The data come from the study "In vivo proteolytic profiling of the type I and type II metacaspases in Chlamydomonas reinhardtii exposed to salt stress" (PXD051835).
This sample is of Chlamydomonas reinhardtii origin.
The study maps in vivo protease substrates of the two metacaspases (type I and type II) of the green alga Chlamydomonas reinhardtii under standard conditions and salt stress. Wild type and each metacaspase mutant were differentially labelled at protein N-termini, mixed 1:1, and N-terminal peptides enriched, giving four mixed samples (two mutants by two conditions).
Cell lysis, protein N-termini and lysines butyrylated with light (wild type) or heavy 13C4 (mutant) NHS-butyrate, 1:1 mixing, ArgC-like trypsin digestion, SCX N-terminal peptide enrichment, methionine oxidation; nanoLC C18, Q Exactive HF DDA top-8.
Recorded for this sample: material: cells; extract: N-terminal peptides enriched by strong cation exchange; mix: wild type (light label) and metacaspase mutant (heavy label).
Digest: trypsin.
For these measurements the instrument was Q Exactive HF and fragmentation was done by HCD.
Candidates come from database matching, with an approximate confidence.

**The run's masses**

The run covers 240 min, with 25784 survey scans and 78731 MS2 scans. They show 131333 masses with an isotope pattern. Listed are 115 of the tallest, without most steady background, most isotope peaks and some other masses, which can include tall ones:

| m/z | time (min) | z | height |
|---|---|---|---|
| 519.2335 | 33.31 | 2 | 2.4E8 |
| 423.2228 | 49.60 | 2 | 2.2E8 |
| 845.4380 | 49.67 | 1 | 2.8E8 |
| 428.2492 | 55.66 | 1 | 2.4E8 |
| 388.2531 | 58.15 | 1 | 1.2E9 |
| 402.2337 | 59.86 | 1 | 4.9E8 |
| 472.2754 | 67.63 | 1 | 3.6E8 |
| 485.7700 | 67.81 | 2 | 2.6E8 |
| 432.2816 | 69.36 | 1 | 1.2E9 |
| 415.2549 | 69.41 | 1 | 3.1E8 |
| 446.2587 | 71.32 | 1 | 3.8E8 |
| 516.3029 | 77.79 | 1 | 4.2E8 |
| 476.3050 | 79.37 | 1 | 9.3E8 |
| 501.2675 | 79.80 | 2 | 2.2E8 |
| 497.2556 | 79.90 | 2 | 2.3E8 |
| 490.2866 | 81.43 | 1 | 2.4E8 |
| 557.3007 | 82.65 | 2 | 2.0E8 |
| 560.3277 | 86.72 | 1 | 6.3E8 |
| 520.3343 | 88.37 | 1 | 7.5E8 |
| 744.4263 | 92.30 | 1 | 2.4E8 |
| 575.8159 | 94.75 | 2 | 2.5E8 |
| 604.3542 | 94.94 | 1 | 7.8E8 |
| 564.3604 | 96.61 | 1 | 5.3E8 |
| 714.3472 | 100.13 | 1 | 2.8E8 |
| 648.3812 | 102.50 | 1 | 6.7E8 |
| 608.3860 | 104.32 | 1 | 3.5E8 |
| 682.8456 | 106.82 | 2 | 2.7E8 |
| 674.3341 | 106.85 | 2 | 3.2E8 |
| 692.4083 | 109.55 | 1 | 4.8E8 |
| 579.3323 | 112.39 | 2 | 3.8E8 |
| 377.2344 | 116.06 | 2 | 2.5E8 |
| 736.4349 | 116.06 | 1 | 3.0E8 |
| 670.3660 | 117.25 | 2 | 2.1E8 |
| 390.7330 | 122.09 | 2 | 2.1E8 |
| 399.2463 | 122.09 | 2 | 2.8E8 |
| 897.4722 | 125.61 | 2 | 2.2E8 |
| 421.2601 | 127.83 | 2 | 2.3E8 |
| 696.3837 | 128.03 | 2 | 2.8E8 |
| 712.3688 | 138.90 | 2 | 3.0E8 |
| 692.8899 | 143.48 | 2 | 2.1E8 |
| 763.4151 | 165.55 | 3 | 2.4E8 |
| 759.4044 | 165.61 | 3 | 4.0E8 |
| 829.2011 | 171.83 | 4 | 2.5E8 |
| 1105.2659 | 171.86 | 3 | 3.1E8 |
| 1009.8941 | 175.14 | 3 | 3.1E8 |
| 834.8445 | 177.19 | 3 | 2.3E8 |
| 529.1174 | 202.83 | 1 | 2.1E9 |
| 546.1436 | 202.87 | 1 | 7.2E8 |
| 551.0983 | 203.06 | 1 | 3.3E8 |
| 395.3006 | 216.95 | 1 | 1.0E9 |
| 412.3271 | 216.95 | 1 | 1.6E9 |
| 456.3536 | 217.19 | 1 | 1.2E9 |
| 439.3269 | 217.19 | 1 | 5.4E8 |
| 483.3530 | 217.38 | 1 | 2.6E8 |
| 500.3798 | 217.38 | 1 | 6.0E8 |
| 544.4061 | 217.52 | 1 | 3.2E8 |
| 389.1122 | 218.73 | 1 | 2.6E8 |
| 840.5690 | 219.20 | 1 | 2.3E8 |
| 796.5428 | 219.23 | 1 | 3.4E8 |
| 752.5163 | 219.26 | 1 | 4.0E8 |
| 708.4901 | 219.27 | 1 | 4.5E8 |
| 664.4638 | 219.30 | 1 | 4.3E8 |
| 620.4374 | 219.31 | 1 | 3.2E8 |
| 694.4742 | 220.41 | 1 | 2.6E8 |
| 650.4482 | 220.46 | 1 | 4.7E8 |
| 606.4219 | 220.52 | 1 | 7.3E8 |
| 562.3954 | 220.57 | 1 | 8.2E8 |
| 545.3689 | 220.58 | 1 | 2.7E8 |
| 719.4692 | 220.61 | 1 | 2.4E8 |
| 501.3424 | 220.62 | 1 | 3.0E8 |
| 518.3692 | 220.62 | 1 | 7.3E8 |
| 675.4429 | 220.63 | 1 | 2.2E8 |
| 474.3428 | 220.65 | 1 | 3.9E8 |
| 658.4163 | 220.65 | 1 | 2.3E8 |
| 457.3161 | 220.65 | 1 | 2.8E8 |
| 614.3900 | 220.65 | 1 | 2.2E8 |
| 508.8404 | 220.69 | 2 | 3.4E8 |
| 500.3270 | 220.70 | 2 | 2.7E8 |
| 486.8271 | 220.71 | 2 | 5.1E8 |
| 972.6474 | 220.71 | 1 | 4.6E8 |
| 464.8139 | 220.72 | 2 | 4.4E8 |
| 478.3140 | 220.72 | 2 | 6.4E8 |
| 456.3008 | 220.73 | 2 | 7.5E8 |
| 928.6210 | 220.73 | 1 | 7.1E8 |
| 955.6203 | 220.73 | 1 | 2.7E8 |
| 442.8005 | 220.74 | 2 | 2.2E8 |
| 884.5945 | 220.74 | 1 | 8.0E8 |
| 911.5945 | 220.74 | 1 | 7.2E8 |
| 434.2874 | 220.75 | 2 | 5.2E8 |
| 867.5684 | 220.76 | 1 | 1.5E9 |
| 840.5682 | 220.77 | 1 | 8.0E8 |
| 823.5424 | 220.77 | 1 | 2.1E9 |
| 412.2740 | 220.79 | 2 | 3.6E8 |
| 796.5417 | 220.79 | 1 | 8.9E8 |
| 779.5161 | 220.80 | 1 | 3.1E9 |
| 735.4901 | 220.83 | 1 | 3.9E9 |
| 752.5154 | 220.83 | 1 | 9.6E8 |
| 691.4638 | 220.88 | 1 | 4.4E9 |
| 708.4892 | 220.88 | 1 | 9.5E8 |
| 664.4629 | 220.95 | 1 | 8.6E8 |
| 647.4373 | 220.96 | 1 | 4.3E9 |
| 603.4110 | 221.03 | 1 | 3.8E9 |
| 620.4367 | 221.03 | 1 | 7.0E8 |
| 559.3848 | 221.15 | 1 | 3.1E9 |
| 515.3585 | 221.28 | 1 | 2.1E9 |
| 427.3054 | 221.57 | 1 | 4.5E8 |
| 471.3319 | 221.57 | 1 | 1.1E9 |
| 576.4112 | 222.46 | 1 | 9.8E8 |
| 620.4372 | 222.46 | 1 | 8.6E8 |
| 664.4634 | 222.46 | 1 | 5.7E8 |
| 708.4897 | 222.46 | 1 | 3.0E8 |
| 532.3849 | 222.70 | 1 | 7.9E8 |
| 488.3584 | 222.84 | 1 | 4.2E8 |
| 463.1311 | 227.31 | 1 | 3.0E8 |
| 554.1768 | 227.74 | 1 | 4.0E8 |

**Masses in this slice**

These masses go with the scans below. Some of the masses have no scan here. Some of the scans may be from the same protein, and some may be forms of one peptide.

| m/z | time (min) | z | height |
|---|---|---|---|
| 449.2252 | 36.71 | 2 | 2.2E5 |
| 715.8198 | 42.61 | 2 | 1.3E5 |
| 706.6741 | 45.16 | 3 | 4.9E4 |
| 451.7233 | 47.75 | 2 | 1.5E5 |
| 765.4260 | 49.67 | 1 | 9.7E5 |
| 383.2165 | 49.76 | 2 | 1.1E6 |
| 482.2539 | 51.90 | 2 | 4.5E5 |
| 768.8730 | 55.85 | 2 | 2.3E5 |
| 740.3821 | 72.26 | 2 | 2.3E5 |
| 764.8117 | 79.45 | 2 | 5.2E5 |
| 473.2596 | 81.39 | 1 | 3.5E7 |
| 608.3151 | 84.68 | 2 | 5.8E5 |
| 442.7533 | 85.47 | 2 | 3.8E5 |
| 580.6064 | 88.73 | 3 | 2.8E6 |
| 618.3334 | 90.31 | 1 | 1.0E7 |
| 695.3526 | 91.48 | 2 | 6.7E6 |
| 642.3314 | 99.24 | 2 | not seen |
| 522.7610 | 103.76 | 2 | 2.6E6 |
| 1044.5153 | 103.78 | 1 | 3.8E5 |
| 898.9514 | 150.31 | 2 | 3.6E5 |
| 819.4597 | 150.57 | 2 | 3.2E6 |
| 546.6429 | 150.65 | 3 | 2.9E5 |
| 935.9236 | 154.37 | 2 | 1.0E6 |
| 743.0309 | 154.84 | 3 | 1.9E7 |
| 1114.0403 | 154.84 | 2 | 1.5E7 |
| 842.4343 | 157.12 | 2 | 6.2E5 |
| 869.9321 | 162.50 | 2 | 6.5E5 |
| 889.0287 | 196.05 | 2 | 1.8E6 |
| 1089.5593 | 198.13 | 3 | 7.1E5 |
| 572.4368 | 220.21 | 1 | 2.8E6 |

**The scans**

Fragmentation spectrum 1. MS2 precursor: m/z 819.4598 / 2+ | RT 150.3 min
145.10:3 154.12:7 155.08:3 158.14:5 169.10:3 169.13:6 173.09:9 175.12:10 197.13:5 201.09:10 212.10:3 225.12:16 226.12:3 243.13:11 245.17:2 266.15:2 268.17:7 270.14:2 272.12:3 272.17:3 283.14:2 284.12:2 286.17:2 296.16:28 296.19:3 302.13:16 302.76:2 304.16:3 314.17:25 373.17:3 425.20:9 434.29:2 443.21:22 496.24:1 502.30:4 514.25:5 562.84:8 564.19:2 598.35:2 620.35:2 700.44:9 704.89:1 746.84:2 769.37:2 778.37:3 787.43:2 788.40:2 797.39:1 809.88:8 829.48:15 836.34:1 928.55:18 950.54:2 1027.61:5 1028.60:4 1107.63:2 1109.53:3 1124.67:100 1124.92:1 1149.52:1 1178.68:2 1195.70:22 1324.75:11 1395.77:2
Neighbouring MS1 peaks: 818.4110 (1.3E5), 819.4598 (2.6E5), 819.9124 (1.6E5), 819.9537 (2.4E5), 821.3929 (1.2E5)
Peptide: ELAEAREGARLLGPR, high
From: Kinesin motor domain-containing protein (CHLRE_07g325350v5, A0A2K3DJB1)
Labelled peaks: 1124.67: y10; 296.16: b3-H2O; 314.17: b3; 443.21: b4; 1195.70: y11; 225.12: b2-H2O; 243.13: b2; 1324.75: y12; 175.12: y1; 201.09: internal-AE; 425.20: b4-H2O; 173.09: internal-AE-CO; 562.84: y10++; 268.17: internal-LGP; 514.25: b5; 155.08: internal-GP; 272.17: y2; 272.12: internal-AEA; 1107.63: y10-NH3; 1178.68: y11-NH3; 286.17: a3; 598.35: y11++; 496.24: b5-H2O

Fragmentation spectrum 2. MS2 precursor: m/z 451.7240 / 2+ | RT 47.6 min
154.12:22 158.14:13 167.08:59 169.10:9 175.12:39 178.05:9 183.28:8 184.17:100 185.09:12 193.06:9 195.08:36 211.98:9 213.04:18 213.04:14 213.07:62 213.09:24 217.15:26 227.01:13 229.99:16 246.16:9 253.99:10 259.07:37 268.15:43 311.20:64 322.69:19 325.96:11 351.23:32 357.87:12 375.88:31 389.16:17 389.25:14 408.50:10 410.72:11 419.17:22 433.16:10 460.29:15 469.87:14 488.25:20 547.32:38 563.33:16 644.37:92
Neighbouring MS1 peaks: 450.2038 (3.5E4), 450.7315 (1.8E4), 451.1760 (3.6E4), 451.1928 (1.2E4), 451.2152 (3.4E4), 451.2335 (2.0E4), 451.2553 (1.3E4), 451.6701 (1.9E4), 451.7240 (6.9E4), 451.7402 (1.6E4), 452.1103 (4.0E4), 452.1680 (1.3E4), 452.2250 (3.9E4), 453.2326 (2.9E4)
Peptide: [Gln->pyro-Glu]-QM[Oxidation]PSATIR, high
From: C3HC-type domain-containing protein (CHLRE_09g394843v5, A0A2K3DEH3)
Labelled peaks: 644.37: y6; 175.12: y1; 547.32: y5; 259.07: b2; 195.08: b2-CH4SO; 322.69: y6++; 460.29: y4; 389.25: y3

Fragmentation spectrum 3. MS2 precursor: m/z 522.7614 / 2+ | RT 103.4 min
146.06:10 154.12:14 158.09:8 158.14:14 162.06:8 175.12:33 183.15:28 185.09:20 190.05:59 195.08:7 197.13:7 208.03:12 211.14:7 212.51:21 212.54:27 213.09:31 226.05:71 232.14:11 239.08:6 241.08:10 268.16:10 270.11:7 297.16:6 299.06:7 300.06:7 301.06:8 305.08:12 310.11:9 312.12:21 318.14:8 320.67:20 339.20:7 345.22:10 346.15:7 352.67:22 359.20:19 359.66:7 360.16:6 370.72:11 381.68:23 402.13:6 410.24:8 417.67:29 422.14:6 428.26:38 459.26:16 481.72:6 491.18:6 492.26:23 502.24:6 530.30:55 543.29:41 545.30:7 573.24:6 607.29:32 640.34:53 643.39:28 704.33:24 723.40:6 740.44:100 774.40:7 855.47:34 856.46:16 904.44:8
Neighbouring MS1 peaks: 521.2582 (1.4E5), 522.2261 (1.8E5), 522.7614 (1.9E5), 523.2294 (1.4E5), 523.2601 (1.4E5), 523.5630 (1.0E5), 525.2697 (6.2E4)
Peptide: [Acetyl]-M[Oxidation]DPIANLGR, very high
From: ENT domain-containing protein (CHLRE_07g328050v5, A0A2K3DJN9)
Labelled peaks: 740.44: y7; 190.05: b1; 530.30: y5; 855.47: y8; 175.12: y1; 643.39: y6; 459.26: y4; 305.08: b2; 232.14: y2; 370.72: y7++; 241.08: b2-CH4SO; 345.22: y3; 158.09: y1-NH3; 162.06: a1; 723.40: y7-NH3; 402.13: b3

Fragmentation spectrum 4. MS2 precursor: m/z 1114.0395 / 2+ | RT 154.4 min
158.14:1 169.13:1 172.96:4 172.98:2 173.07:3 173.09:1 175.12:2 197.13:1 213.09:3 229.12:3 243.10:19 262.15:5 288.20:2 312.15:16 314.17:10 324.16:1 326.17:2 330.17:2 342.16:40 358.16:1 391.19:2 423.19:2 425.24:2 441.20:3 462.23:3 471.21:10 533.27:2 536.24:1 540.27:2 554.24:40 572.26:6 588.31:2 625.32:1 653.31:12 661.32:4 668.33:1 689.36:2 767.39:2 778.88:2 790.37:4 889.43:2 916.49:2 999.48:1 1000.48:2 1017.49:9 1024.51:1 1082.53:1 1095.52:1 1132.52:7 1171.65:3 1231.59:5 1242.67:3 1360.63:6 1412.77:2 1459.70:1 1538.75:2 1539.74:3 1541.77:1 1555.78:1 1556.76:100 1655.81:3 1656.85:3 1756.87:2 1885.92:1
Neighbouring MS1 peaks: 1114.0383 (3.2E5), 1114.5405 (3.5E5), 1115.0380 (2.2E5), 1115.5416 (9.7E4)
Peptide: [Acetyl]-AEVETVPVEVDQVEQAAESR, very high
From: Uncharacterized protein (CHLRE_11g478800v5, A0A2K3D8I4)
Labelled peaks: 1556.76: y14; 342.16: b3; 554.24: b5-H2O; 243.10: b2; 312.15: internal-VET-H2O; 653.31: b6-H2O; 314.17: a3; 471.21: b4; 1017.49: y9; 1132.52: y10; 572.26: b5; 1360.63: y12; 1231.59: y11; 262.15: y2; 790.37: y7; 661.32: y6; 1655.81: y15; 1539.74: y14-NH3; 229.12: internal-EV; 462.23: y4; 326.17: internal-PVE; 533.27: y5; 1756.87: y16; 391.19: y3; 778.88: y14++; 1538.75: y14-H2O; 175.12: y1; 889.43: y8; 330.17: internal-VET; 1000.48: y9-NH3; 540.27: internal-PVEVD; 425.24: internal-VPVE; 169.13: internal-VP-CO; 197.13: internal-VP; 1885.92: y17; 1459.70: y13; 999.48: y9-H2O; 358.16: internal-EVE; 324.16: b3-H2O

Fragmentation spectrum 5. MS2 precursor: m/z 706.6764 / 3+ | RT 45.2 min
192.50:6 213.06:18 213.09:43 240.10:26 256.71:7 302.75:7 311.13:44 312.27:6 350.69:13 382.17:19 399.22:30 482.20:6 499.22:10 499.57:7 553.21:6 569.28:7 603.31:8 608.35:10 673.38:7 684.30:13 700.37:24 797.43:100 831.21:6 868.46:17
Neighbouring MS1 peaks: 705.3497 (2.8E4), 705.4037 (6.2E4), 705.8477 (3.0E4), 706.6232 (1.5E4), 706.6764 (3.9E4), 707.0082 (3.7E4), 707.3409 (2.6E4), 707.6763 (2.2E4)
Peptide: [Gln->pyro-Glu]-QQAAGQGQGQQNAAPPAAASGAR, high
From: BTB domain-containing protein (CHLRE_01g012200v5, A0A2K3E5K7)
Labelled peaks: 797.43: y9; 311.13: b3; 399.22: y9++; 240.10: b2; 700.37: y8; 382.17: b4; 868.46: y10; 350.69: y8++; 603.31: y7

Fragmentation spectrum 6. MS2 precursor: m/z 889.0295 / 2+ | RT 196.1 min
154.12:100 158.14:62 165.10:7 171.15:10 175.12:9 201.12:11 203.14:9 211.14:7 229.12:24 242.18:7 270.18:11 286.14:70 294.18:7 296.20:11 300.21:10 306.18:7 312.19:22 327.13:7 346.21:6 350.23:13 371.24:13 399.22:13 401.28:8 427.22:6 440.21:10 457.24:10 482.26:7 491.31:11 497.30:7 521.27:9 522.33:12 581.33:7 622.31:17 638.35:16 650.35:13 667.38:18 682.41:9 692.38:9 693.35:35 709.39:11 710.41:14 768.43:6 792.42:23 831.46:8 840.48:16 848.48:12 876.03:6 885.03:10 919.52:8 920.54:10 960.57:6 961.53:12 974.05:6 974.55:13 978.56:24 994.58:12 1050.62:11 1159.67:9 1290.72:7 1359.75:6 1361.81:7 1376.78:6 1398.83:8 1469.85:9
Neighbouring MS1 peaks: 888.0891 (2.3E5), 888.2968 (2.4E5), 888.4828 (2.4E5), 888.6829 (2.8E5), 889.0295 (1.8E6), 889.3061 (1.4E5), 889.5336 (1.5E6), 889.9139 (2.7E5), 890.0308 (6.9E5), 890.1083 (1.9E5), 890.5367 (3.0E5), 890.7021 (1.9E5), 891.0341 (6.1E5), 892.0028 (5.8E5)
Peptide: no confident match

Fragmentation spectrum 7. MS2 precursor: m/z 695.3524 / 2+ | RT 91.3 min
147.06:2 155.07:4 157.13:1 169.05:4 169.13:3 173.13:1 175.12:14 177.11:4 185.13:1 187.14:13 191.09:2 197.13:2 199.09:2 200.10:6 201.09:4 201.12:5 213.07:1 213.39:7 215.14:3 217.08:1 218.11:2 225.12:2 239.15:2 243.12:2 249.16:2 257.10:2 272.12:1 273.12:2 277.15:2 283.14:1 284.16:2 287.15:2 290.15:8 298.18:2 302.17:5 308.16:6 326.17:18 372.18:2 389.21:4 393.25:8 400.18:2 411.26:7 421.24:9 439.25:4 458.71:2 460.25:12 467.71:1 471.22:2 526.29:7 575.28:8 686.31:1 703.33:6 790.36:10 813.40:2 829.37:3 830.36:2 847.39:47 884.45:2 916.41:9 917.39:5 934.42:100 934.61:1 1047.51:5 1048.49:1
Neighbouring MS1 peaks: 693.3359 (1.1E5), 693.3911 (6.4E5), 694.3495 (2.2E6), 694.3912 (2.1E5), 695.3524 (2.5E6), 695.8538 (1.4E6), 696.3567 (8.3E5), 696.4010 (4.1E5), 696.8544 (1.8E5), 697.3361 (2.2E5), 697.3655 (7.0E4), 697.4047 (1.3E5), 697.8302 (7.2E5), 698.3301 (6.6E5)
Peptide: QITISGSQDAVDR, very high
From: Circadian RNA-binding protein CHLAMY 1 subunit C1 (Q6RBZ1)
Labelled peaks: 934.42: y9; 847.39: y8; 326.17: b3-NH3; 175.12: y1; 187.14: internal-IT-CO; 460.25: y4; 790.36: y7; 916.41: y9-H2O; 290.15: y2; 575.28: y5; 526.29: b5-NH3; 703.33: y6; 302.17: internal-TIS; 917.39: y9-NH3; 1047.51: y10; 201.12: internal-IS; 439.25: b4-NH3; 389.21: y3; 215.14: internal-IT; 829.37: y8-H2O; 197.13: internal-IT-H2O; 225.12: b2-NH3; 284.16: internal-TIS-H2O; 273.12: y2-NH3; 830.36: y8-NH3; 458.71: y9-H2O++; 372.18: y3-NH3; 173.13: internal-IS-CO; 686.31: y6-NH3; 467.71: y9++

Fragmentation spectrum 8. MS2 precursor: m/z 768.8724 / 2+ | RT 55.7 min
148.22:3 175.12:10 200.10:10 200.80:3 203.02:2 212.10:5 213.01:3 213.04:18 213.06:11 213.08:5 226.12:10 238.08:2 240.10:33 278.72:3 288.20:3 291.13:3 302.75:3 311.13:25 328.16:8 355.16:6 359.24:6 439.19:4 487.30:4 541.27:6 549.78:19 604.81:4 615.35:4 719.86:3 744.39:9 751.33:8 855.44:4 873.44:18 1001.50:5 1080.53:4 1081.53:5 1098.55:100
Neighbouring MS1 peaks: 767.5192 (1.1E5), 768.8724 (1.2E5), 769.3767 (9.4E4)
Peptide: [Gln->pyro-Glu]-QQAQPQEEQQALR, very high
From: Uncharacterized protein (CHLRE_10g420537v5, A0A2K3D948)
Labelled peaks: 1098.55: y9; 240.10: b2; 311.13: b3; 549.78: y9++; 873.44: y7; 200.10: internal-QA; 175.12: y1; 226.12: internal-QP; 744.39: y6; 328.16: internal-QAQ; 355.16: internal-PQE; 541.27: y9-NH3++; 359.24: y3; 1001.50: y8; 1081.53: y9-NH3; 212.10: a2; 855.44: y7-H2O; 615.35: y5; 604.81: y10-H2O++; 439.19: b4; 487.30: y4; 288.20: y2

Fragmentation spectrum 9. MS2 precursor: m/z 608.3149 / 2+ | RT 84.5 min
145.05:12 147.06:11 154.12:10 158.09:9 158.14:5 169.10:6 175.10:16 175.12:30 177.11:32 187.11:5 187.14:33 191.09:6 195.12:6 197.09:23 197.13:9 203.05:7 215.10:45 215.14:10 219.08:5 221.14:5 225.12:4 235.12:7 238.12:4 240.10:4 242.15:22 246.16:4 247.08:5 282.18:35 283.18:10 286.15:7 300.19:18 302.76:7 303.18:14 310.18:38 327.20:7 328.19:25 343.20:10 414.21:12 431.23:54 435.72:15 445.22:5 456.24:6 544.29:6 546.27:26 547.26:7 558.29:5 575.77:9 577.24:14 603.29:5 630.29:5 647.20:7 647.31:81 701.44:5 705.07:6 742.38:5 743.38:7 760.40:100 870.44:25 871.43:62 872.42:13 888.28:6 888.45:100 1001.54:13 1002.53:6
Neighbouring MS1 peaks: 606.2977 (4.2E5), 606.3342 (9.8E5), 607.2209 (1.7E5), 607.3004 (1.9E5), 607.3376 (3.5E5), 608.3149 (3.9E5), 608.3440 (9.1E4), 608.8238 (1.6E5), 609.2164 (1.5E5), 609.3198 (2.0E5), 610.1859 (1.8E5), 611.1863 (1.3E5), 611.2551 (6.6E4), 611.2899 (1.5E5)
Peptide: [Acetyl]-ATIQLTDQQR, very high
From: Histone-lysine N-methyltransferase, H3 lysine-9 specific SUVH3 (SUVH3, Q5QD03)
Labelled peaks: 760.40: y6; 888.45: y7; 647.31: y5; 871.43: y7-NH3; 431.23: y3; 215.10: b2; 310.18: b3-H2O; 187.14: internal-TI-CO; 175.12: y1; 546.27: y4; 870.44: y7-H2O; 328.19: b3; 197.09: b2-H2O; 242.15: internal-IQ; 300.19: a3; 435.72: y7-H2O++; 303.18: y2; 1001.54: y8; 414.21: y3-NH3; 215.14: internal-TI; 343.20: internal-TIQ; 197.13: internal-TI-H2O; 158.09: y1-NH3; 286.15: y2-NH3; 743.38: y6-NH3; 456.24: b4; 630.29: y5-NH3; 742.38: y6-H2O; 187.11: a2

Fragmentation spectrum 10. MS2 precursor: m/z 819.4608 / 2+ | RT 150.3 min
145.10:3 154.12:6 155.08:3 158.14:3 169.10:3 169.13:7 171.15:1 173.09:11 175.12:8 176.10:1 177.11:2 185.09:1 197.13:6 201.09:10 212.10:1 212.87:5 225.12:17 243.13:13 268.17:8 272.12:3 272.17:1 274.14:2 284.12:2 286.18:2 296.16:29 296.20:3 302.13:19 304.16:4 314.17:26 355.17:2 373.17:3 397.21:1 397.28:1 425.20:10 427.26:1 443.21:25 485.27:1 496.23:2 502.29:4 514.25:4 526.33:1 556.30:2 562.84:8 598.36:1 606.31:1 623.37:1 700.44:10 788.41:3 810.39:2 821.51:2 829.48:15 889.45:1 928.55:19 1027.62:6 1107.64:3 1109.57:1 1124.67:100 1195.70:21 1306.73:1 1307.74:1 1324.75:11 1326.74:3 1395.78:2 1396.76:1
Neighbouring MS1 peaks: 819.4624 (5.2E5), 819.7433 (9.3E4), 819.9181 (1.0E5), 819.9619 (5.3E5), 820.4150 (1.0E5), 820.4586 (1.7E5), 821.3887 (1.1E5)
Same precursor as scan 1 and at about the same time. The peaks in common include scan 1's b5, y1, y2, y10, y10++, y11, y11++ and y12.
Peptide: ELAEAREGARLLGPR, high
From: Kinesin motor domain-containing protein (CHLRE_07g325350v5, A0A2K3DJB1)
Labelled peaks: 1124.67: y10; 296.16: b3-H2O; 314.17: b3; 443.21: b4; 1195.70: y11; 225.12: b2-H2O; 243.13: b2; 173.09: internal-AE-CO; 1324.75: y12; 201.09: internal-AE; 425.20: b4-H2O; 562.84: y10++; 268.17: internal-LGP; 175.12: y1; 514.25: b5; 272.12: internal-AEA; 155.08: internal-GP; 1107.64: y10-NH3; 1395.78: y13; 286.18: a3; 496.23: b5-H2O; 1307.74: y12-H2O M+1; 272.17: y2; 598.36: y11++; 1306.73: y12-H2O

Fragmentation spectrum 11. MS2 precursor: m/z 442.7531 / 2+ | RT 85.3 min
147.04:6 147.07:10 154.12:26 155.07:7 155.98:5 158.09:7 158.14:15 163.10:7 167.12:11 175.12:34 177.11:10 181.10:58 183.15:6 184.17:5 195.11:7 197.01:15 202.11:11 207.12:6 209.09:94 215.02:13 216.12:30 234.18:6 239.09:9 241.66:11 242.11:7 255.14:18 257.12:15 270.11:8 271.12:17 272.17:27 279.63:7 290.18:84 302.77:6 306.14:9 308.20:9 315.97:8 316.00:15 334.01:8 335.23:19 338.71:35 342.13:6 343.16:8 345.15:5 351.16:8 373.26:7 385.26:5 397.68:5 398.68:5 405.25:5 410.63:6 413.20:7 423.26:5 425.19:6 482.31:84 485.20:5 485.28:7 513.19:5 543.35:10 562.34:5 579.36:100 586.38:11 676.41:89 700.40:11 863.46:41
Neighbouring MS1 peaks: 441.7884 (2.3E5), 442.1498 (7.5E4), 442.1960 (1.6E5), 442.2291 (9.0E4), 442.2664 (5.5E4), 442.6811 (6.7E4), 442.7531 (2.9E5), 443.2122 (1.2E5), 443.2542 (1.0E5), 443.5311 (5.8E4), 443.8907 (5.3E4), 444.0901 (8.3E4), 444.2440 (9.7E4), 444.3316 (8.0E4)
Peptide: [Gln->pyro-Glu]-QPPPPLPR, very high
From: BTB domain-containing protein (CHLRE_01g012200v5, A0A2K3E5K7)
Labelled peaks: 579.36: y5; 209.09: b2; 676.41: y6; 482.31: y4; 290.18: y5++; 181.10: a2; 338.71: y6++; 175.12: y1; 272.17: y2; 255.14: y2-NH3; 241.66: y4++; 167.12: internal-PP-CO; 306.14: b3; 308.20: internal-PPL; 158.09: y1-NH3; 195.11: internal-PP; 385.26: y3; 405.25: internal-PPPL

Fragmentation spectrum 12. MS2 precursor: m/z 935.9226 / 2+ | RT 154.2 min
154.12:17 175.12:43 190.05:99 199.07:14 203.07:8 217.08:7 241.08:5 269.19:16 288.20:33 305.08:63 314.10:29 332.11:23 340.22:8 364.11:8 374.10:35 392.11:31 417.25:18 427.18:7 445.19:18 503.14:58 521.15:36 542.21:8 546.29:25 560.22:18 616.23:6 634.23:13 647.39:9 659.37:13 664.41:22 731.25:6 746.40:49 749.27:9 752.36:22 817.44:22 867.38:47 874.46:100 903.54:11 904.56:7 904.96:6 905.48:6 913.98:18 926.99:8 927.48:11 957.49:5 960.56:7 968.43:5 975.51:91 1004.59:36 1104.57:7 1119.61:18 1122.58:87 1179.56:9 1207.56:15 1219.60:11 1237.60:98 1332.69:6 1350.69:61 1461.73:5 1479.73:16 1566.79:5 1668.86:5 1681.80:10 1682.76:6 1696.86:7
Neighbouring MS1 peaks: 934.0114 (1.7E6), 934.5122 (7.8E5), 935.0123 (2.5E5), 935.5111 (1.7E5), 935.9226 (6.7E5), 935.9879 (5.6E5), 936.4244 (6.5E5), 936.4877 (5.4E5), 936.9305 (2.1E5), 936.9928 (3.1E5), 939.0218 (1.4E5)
Peptide: [Acetyl]-M[Oxidation]DSELDFTGASIEELR, very high
From: pantothenate kinase (CHLRE_13g591400v5, A0A2K3D138)
Labelled peaks: 874.46: y8; 190.05: b1; 1237.60: y11; 975.51: y9; 1122.58: y10; 305.08: b2; 1350.69: y12; 503.14: b4-H2O; 746.40: y6; 175.12: y1; 521.15: b4; 374.10: b3-H2O; 288.20: y2; 392.11: b3; 314.10: internal-DSE-H2O; 546.29: y4; 332.11: internal-DSE; 817.44: y7; 445.19: internal-DSEL; 417.25: y3; 1479.73: y13; 199.07: internal-SE-H2O; 634.23: b5; 659.37: y5; 1219.60: y11-H2O; 1681.80: y15; 749.27: b6; 203.07: internal-DS; 217.08: internal-SE; 1104.57: y10-H2O; 616.23: b5-H2O; 731.25: b6-H2O; 957.49: y9-H2O; 1461.73: y13-H2O; 241.08: b2-CH4SO

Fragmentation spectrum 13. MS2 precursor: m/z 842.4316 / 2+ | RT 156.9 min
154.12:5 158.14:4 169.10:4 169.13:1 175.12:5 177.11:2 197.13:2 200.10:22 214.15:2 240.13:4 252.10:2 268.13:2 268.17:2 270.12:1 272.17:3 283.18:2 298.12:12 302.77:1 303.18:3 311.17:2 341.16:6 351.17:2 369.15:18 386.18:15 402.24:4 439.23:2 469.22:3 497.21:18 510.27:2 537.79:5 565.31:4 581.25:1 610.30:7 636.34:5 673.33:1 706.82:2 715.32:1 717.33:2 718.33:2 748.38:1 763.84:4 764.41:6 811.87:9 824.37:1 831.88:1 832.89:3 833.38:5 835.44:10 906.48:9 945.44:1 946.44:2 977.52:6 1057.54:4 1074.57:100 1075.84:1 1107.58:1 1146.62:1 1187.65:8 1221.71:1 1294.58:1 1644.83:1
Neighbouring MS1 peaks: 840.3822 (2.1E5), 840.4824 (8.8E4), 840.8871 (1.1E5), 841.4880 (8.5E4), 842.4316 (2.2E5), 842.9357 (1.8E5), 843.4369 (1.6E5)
Peptide: [Gln->pyro-Glu]-QWAQLPAAAQAYVQR, very high
From: Adenylosuccinate synthetase, chloroplastic (PURA, A8IW34)
Labelled peaks: 1074.57: y10; 200.10: internal-AQ; 369.15: b3; 497.21: b4; 386.18: internal-WAQ; 298.12: b2; 835.44: y7; 906.48: y8; 1187.65: y11; 610.30: b5; 977.52: y9; 341.16: a3; 636.34: y5; 175.12: y1; 537.79: y10++; 565.31: y4; 240.13: internal-PAA; 169.10: internal-PA; 1057.54: y10-NH3; 402.24: y3; 469.22: a4; 303.18: y2; 439.23: internal-PAAAQ; 311.17: internal-PAAA; 510.27: internal-PAAAQA; 270.12: a2

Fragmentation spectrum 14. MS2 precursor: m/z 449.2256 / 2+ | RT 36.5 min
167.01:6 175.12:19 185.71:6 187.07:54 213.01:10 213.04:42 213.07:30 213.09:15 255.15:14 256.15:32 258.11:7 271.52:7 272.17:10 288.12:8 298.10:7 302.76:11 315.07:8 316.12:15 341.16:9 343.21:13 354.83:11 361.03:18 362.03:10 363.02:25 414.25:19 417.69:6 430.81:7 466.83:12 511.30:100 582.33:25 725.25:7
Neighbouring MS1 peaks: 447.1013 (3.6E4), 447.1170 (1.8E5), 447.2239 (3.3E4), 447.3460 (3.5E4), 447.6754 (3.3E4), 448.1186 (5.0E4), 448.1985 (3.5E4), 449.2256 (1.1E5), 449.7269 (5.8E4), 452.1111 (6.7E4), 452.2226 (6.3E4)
Peptide: [Acetyl]-SGEAPAAPR, very high
From: Uncharacterized protein (CHLRE_02g103600v5, A0A2K3E2G4)
Labelled peaks: 511.30: y5; 187.07: b2; 256.15: y5++; 582.33: y6; 414.25: y4; 175.12: y1; 316.12: b3; 255.15: y2-NH3; 343.21: y3; 272.17: y2; 288.12: a3; 258.11: internal-GEA; 298.10: b3-H2O

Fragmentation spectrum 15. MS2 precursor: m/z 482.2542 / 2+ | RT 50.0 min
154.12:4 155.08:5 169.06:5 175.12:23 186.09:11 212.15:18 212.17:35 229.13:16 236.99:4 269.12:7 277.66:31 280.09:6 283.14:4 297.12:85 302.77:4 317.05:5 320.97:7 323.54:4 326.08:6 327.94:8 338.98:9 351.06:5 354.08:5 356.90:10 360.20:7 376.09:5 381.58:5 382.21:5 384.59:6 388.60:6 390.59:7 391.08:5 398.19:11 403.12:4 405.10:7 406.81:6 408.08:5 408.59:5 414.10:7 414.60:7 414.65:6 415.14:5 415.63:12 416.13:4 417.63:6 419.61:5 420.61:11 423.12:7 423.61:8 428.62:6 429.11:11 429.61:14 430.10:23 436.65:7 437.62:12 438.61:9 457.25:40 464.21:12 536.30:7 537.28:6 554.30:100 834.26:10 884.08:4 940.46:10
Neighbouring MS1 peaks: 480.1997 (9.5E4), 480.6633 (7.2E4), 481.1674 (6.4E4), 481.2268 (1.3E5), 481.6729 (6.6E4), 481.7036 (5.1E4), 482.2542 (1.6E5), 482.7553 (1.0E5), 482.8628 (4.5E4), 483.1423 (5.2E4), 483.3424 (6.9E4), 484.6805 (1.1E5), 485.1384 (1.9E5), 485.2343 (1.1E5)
Peptide: [Gln->pyro-Glu]-QGQLPPGGAR, very high
From: ENT domain-containing protein (CHLRE_07g328050v5, A0A2K3DJN9)
Labelled peaks: 554.30: y6; 297.12: b3; 457.25: y5; 277.66: y6++; 175.12: y1; 229.13: y5++; 186.09: internal-GQ; 360.20: y4; 269.12: a3; 537.28: y6-NH3; 280.09: b3-NH3; 169.06: b2; 155.08: internal-PG; 283.14: internal-PGGA

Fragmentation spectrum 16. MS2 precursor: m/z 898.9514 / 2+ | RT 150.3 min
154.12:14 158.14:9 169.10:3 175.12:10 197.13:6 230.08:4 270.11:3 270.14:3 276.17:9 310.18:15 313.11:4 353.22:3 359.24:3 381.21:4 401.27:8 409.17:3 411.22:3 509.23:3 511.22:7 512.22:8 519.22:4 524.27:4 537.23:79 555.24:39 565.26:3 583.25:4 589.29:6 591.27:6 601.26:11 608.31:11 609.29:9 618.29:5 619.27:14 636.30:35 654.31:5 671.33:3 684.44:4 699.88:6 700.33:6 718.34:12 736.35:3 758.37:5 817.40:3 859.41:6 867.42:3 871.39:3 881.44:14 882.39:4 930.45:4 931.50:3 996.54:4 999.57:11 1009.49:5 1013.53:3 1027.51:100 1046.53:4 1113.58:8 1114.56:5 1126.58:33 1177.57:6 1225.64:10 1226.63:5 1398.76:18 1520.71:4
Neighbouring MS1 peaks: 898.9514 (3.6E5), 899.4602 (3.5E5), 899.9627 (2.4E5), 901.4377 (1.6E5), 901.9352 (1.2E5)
Peptide: QIDNTVVPATSFDVYK, very high
From: Pherophorin domain-containing protein (CHLRE_02g094450v5, A0A2K3E1H8)
Labelled peaks: 1027.51: y9; 555.24: b5-NH3; 1126.58: b11; 310.18: y2; 619.27: internal-PATSFD; 1225.64: y11; 859.41: y7; 1009.49: y9-H2O; 654.31: b6-NH3; 758.37: y6; 524.27: y4; 930.45: y8; 270.14: internal-PAT; 671.33: b6

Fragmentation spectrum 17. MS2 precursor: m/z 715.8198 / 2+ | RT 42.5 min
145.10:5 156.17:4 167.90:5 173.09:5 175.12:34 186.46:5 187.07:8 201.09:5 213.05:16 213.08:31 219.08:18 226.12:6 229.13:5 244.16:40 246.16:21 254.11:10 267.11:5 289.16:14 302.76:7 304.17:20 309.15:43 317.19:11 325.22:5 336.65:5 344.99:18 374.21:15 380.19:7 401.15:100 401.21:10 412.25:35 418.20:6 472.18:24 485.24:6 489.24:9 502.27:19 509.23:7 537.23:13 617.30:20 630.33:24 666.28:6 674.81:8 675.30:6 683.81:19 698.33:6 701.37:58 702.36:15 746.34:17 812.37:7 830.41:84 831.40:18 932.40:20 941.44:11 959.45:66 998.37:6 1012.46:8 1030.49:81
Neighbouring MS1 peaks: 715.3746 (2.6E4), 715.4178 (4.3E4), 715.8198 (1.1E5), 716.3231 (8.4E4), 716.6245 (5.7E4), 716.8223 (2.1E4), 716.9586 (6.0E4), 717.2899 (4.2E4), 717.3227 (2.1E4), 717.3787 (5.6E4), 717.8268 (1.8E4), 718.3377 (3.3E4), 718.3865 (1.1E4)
Peptide: [Gln->pyro-Glu]-QAAM[Oxidation]AEEAQQQAR, very high
From: Uncharacterized protein (CHLRE_06g283500v5, A0A2K3DPT2)
Labelled peaks: 401.15: b4; 830.41: y7; 1030.49: y9; 959.45: y8; 701.37: y6; 175.12: y1; 630.33: y5; 472.18: b5; 246.16: y2; 502.27: y4; 219.08: internal-AM[Oxidation]; 374.21: y3; 537.23: b6-CH4SO; 941.44: y8-H2O; 254.11: b3; 485.24: y4-NH3; 226.12: a3; 173.09: internal-AE-CO; 229.13: y2-NH3; 201.09: internal-AE

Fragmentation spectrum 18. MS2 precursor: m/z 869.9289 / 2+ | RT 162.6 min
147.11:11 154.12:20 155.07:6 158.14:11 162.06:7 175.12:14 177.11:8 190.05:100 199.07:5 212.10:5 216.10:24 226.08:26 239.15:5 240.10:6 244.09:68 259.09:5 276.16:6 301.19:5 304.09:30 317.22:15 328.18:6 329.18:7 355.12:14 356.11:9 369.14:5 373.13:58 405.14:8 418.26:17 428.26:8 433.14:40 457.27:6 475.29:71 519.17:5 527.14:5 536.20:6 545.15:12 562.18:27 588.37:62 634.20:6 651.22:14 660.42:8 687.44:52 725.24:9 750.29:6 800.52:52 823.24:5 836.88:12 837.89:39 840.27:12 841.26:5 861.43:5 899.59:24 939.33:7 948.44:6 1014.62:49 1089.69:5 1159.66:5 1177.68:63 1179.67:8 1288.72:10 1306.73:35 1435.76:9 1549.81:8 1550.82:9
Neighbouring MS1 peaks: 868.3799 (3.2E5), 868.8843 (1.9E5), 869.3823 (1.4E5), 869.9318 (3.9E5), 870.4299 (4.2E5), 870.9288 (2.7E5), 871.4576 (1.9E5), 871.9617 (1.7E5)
Peptide: [Acetyl]-M[Oxidation]NEEYDVIVLGTGLK, very high
From: Guanosine nucleotide diphosphate dissociation inhibitor (CHLRE_09g388467v5, A8J146)
Labelled peaks: 190.05: b1; 475.29: y5; 244.09: internal-NE; 1177.68: y11; 588.37: y6; 373.13: internal-NEE; 687.44: y7; 800.52: y8; 1014.62: y10; 433.14: b3; 1306.73: y12; 304.09: b2; 562.18: b4; 226.08: internal-NE-H2O; 899.59: y9; 216.10: internal-GTG; 418.26: y4; 317.22: y3; 355.12: internal-NEE-H2O; 840.27: b6; 545.15: b4-NH3; 147.11: y1; 1288.72: y12-H2O; 725.24: b5; 1550.82: y14 M+1; 1435.76: y13; 405.14: a3; 1549.81: y14; 162.06: a1; 939.33: b7; 329.18: internal-LGTG; 240.10: b2-CH4SO; 457.27: y5-H2O; 328.18: internal-DVI; 536.20: internal-NEEY; 369.14: b3-CH4SO; 1159.66: y11-H2O; 259.09: internal-EE; 823.24: b6-NH3

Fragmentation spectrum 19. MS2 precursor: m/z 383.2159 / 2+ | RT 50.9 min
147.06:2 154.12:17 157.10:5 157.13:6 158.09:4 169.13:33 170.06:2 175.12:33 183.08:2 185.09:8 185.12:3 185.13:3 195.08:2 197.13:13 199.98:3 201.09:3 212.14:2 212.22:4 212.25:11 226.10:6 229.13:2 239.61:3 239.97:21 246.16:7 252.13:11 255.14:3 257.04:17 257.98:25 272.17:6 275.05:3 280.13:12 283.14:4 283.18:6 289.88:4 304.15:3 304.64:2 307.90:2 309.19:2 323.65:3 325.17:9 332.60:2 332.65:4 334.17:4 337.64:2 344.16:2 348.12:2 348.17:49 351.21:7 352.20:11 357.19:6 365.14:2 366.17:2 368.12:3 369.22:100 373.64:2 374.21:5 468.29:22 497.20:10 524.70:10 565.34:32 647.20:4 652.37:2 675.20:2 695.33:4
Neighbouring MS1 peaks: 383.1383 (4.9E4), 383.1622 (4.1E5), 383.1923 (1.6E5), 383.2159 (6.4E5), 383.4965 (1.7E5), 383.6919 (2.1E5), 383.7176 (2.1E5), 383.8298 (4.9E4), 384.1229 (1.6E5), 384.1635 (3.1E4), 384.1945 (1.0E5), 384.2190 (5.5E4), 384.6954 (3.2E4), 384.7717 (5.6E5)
Peptide: [Acetyl]-ASPVPPR, very high
From: Aldehyde dehydrogenase domain-containing protein (CHLRE_13g605650v5, A8JAX9)
Labelled peaks: 369.22: y3; 175.12: y1; 169.13: internal-PV-CO; 565.34: y5; 468.29: y4; 197.13: internal-PV; 280.13: b3-H2O; 352.20: y3-NH3; 185.09: internal-SP; 351.21: y3-H2O; 272.17: y2; 283.18: y5++; 157.10: internal-SP-CO; 374.21: precursor-H2O++; 158.09: y1-NH3; 201.09: b2; 255.14: y2-NH3; 652.37: y6; 183.08: b2-H2O

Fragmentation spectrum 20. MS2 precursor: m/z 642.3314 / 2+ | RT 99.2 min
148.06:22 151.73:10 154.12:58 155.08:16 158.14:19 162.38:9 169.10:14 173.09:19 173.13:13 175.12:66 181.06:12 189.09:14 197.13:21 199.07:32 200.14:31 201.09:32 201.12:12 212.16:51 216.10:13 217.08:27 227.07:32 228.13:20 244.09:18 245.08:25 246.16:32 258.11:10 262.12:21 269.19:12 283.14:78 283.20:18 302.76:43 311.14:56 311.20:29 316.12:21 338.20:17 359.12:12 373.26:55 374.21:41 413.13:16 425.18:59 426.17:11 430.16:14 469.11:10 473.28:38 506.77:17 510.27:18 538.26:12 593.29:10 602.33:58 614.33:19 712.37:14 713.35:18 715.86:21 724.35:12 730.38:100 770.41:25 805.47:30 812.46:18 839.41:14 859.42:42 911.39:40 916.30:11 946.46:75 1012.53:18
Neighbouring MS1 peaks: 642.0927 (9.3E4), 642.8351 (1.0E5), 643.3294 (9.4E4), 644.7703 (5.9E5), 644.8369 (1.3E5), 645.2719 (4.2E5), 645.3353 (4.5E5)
Peptide: [Gln->pyro-Glu]-QLLSEQEVQAR, very high
From: Ubiquitin-like domain-containing protein (CHLRE_16g651350v5, A0A2K3CSX4)
Labelled peaks: 730.38: y6; 946.46: y8; 175.12: y1; 602.33: y5; 859.42: y7; 374.21: y3; 473.28: y4; 246.16: y2; 197.13: a2; 713.35: y6-NH3; 338.20: b3; 712.37: y6-H2O

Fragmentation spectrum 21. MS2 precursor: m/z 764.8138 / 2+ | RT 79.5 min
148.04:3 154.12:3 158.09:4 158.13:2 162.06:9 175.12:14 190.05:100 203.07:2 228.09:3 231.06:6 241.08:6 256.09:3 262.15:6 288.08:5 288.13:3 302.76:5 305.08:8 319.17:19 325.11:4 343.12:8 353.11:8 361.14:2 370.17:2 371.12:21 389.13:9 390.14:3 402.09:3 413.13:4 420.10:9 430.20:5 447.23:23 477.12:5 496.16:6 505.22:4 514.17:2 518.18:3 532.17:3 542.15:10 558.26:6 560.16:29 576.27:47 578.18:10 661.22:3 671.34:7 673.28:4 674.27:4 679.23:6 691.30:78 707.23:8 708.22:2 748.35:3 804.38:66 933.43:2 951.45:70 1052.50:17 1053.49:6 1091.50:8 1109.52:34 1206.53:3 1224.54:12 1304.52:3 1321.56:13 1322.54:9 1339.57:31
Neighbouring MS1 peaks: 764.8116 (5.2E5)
Peptide: [Acetyl]-M[Oxidation]DDGTFIDEQGSR, very high
From: YEATS domain-containing protein (CHLRE_06g284050v5, A8J266)
Labelled peaks: 190.05: b1; 691.30: y6; 951.45: y8; 804.38: y7; 576.27: y5; 1109.52: y10; 1339.57: y12; 560.16: b5-H2O; 447.23: y4; 319.17: y3; 1052.50: y9; 175.12: y1; 1321.56: y12-H2O; 1224.54: y11; 578.18: b5; 389.13: internal-DDGT; 162.06: a1; 1322.54: y12-NH3; 420.10: b3; 707.23: b6-H2O; 305.08: b2; 558.26: y5-H2O; 231.06: internal-DD; 262.15: y2; 241.08: b2-CH4SO; 477.12: b4; 288.08: internal-DDG; 430.20: y4-NH3; 674.27: y6-NH3; 158.09: y1-NH3; 413.13: b4-CH4SO; 673.28: y6-H2O; 1206.53: y11-H2O; 514.17: b5-CH4SO; 203.07: internal-DD-CO

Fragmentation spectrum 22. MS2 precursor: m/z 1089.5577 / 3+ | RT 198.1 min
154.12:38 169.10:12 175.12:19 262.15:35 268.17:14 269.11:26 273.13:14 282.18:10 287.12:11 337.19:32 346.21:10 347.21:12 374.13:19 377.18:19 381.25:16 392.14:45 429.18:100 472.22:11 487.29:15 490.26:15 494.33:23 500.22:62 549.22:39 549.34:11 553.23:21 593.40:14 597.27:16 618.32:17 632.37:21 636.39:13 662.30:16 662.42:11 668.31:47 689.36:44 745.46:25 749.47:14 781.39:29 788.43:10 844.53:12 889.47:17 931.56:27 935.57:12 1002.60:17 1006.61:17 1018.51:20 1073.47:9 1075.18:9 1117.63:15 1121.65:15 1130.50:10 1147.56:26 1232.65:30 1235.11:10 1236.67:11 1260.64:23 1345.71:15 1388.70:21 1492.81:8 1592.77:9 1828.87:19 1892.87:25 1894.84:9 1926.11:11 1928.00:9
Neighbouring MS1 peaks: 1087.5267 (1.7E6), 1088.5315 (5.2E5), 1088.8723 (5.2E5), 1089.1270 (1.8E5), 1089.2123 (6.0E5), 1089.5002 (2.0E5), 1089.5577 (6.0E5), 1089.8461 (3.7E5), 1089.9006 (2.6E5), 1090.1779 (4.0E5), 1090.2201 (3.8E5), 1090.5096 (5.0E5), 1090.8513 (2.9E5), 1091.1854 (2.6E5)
Peptide: QLGM[Oxidation]APALPAVLLVGGGEGMGALEETVAQLDSR, high
From: monogalactosyldiacylglycerol synthase (MGD, H1AFJ8)
Labelled peaks: 429.18: b4-NH3; 500.22: b5-NH3; 668.31: b7-NH3; 689.36: y6; 262.15: y2; 781.39: b8-NH3; 1147.56: y10; 1260.64: y11; 494.33: internal-PAVLL; 1388.70: y13; 1018.51: y9; 377.18: y3; 175.12: y1; 618.32: y5; 889.47: y8; 597.27: b6-NH3; 381.25: internal-LPAV; 490.26: y4; 593.40: internal-PAVLLV; 268.17: internal-PAV; 549.34: internal-PALPAV; 788.43: y7; 282.18: internal-PAL

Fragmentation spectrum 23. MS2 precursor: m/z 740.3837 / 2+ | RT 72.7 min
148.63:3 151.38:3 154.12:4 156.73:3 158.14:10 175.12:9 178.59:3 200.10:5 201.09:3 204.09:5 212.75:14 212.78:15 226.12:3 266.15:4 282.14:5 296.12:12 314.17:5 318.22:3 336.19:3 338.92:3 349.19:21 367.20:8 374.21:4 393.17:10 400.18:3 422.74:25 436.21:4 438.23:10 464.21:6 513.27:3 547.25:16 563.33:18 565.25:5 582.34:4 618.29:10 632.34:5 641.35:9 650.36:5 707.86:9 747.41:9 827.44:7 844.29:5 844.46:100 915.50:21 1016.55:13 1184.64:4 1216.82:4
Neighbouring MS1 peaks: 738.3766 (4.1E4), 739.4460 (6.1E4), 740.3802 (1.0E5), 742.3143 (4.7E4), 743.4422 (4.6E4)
Peptide: [Gln->pyro-Glu]-QSPPATAPPSPPPPR, very high
From: Phosphoglycerate mutase (CHLRE_05g232550v5, A0A2K3DRW1)
Labelled peaks: 844.46: y8; 422.74: y8++; 915.50: y9; 563.33: y5; 547.25: b6-H2O; 1016.55: y10; 296.12: b3; 618.29: b7-H2O; 393.17: b4; 438.23: internal-PPATA; 641.35: y13++; 747.41: y7; 175.12: y1; 367.20: internal-PPAT; 827.44: y8-NH3; 464.21: b5; 632.34: y6-H2O; 650.36: y6; 565.25: b6; 374.21: y7++; 1184.64: y12; 436.21: a5; 266.15: internal-PPA

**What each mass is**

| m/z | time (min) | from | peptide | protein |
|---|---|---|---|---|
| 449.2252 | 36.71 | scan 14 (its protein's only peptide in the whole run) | [Acetyl]-SGEAPAAPR | Uncharacterized protein (A0A2K3E2G4) (rests on one peptide) |
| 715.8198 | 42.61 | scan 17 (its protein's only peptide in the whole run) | [Gln->pyro-Glu]-QAAM[Oxidation]AEEAQQQAR | Uncharacterized protein (A0A2K3DPT2) (rests on one peptide) |
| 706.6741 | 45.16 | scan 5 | [Gln->pyro-Glu]-QQAAGQGQGQQNAAPPAAASGAR | BTB domain-containing protein (A0A2K3E5K7) |
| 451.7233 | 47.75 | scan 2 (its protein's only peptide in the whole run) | [Gln->pyro-Glu]-QM[Oxidation]PSATIR | C3HC-type domain-containing protein (A0A2K3DEH3) (rests on one peptide) |
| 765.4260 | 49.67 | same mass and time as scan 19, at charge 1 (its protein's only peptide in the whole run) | [Acetyl]-ASPVPPR | Aldehyde dehydrogenase domain-containing protein (A8JAX9) (rests on one peptide) |
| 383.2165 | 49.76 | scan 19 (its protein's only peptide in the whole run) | [Acetyl]-ASPVPPR | Aldehyde dehydrogenase domain-containing protein (A8JAX9) (rests on one peptide) |
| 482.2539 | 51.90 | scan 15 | [Gln->pyro-Glu]-QGQLPPGGAR | ENT domain-containing protein (A0A2K3DJN9) |
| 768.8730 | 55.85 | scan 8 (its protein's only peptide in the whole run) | [Gln->pyro-Glu]-QQAQPQEEQQALR | Uncharacterized protein (A0A2K3D948) (rests on one peptide) |
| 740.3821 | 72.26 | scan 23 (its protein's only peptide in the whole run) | [Gln->pyro-Glu]-QSPPATAPPSPPPPR | Phosphoglycerate mutase (A0A2K3DRW1) (rests on one peptide) |
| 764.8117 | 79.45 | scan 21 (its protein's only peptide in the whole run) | [Acetyl]-M[Oxidation]DDGTFIDEQGSR | YEATS domain-containing protein (A8J266) (rests on one peptide) |
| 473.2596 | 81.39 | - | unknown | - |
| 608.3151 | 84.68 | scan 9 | [Acetyl]-ATIQLTDQQR | SUVH3 |
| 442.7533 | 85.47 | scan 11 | [Gln->pyro-Glu]-QPPPPLPR | BTB domain-containing protein (A0A2K3E5K7) |
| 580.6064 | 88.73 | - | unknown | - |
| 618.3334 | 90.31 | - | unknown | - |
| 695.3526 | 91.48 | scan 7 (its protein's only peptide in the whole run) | QITISGSQDAVDR | Circadian RNA-binding protein CHLAMY 1 subunit C1 (Q6RBZ1) (rests on one peptide) |
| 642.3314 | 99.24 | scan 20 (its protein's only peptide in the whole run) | [Gln->pyro-Glu]-QLLSEQEVQAR | Ubiquitin-like domain-containing protein (A0A2K3CSX4) (rests on one peptide) |
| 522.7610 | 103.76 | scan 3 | [Acetyl]-M[Oxidation]DPIANLGR | ENT domain-containing protein (A0A2K3DJN9) |
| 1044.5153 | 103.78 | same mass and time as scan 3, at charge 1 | [Acetyl]-M[Oxidation]DPIANLGR | ENT domain-containing protein (A0A2K3DJN9) |
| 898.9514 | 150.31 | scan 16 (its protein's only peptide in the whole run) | QIDNTVVPATSFDVYK | Pherophorin domain-containing protein (A0A2K3E1H8) (rests on one peptide) |
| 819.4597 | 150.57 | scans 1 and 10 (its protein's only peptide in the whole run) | ELAEAREGARLLGPR | Kinesin motor domain-containing protein (A0A2K3DJB1) (rests on one peptide) |
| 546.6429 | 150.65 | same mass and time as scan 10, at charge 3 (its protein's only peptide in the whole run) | ELAEAREGARLLGPR | Kinesin motor domain-containing protein (A0A2K3DJB1) (rests on one peptide) |
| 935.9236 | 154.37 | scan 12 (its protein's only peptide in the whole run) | [Acetyl]-M[Oxidation]DSELDFTGASIEELR | pantothenate kinase (A0A2K3D138) (rests on one peptide) |
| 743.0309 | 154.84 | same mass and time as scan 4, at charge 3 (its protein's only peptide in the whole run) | [Acetyl]-AEVETVPVEVDQVEQAAESR | Uncharacterized protein (A0A2K3D8I4) (rests on one peptide) |
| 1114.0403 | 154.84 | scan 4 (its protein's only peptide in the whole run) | [Acetyl]-AEVETVPVEVDQVEQAAESR | Uncharacterized protein (A0A2K3D8I4) (rests on one peptide) |
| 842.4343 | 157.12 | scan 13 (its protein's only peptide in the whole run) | [Gln->pyro-Glu]-QWAQLPAAAQAYVQR | PURA (rests on one peptide) |
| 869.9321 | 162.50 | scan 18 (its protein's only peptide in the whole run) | [Acetyl]-M[Oxidation]NEEYDVIVLGTGLK | Guanosine nucleotide diphosphate dissociation inhibitor (A8J146) (rests on one peptide) |
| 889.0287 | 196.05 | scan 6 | unknown | - |
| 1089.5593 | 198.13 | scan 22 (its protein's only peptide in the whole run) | QLGM[Oxidation]APALPAVLLVGGGEGMGALEETVAQLDSR | MGD (rests on one peptide) |
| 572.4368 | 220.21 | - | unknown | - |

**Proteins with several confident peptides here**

- Scans 3 and 15: 2 peptides of ENT domain-containing protein (CHLRE_07g328050v5, A0A2K3DJN9). These scans cover residues 1-9 and 68-77 of its 367 residues.
- Scans 5 and 11: 2 peptides of BTB domain-containing protein (CHLRE_01g012200v5, A0A2K3E5K7). These scans cover residues 284-291 and 1194-1216 of its 1376 residues.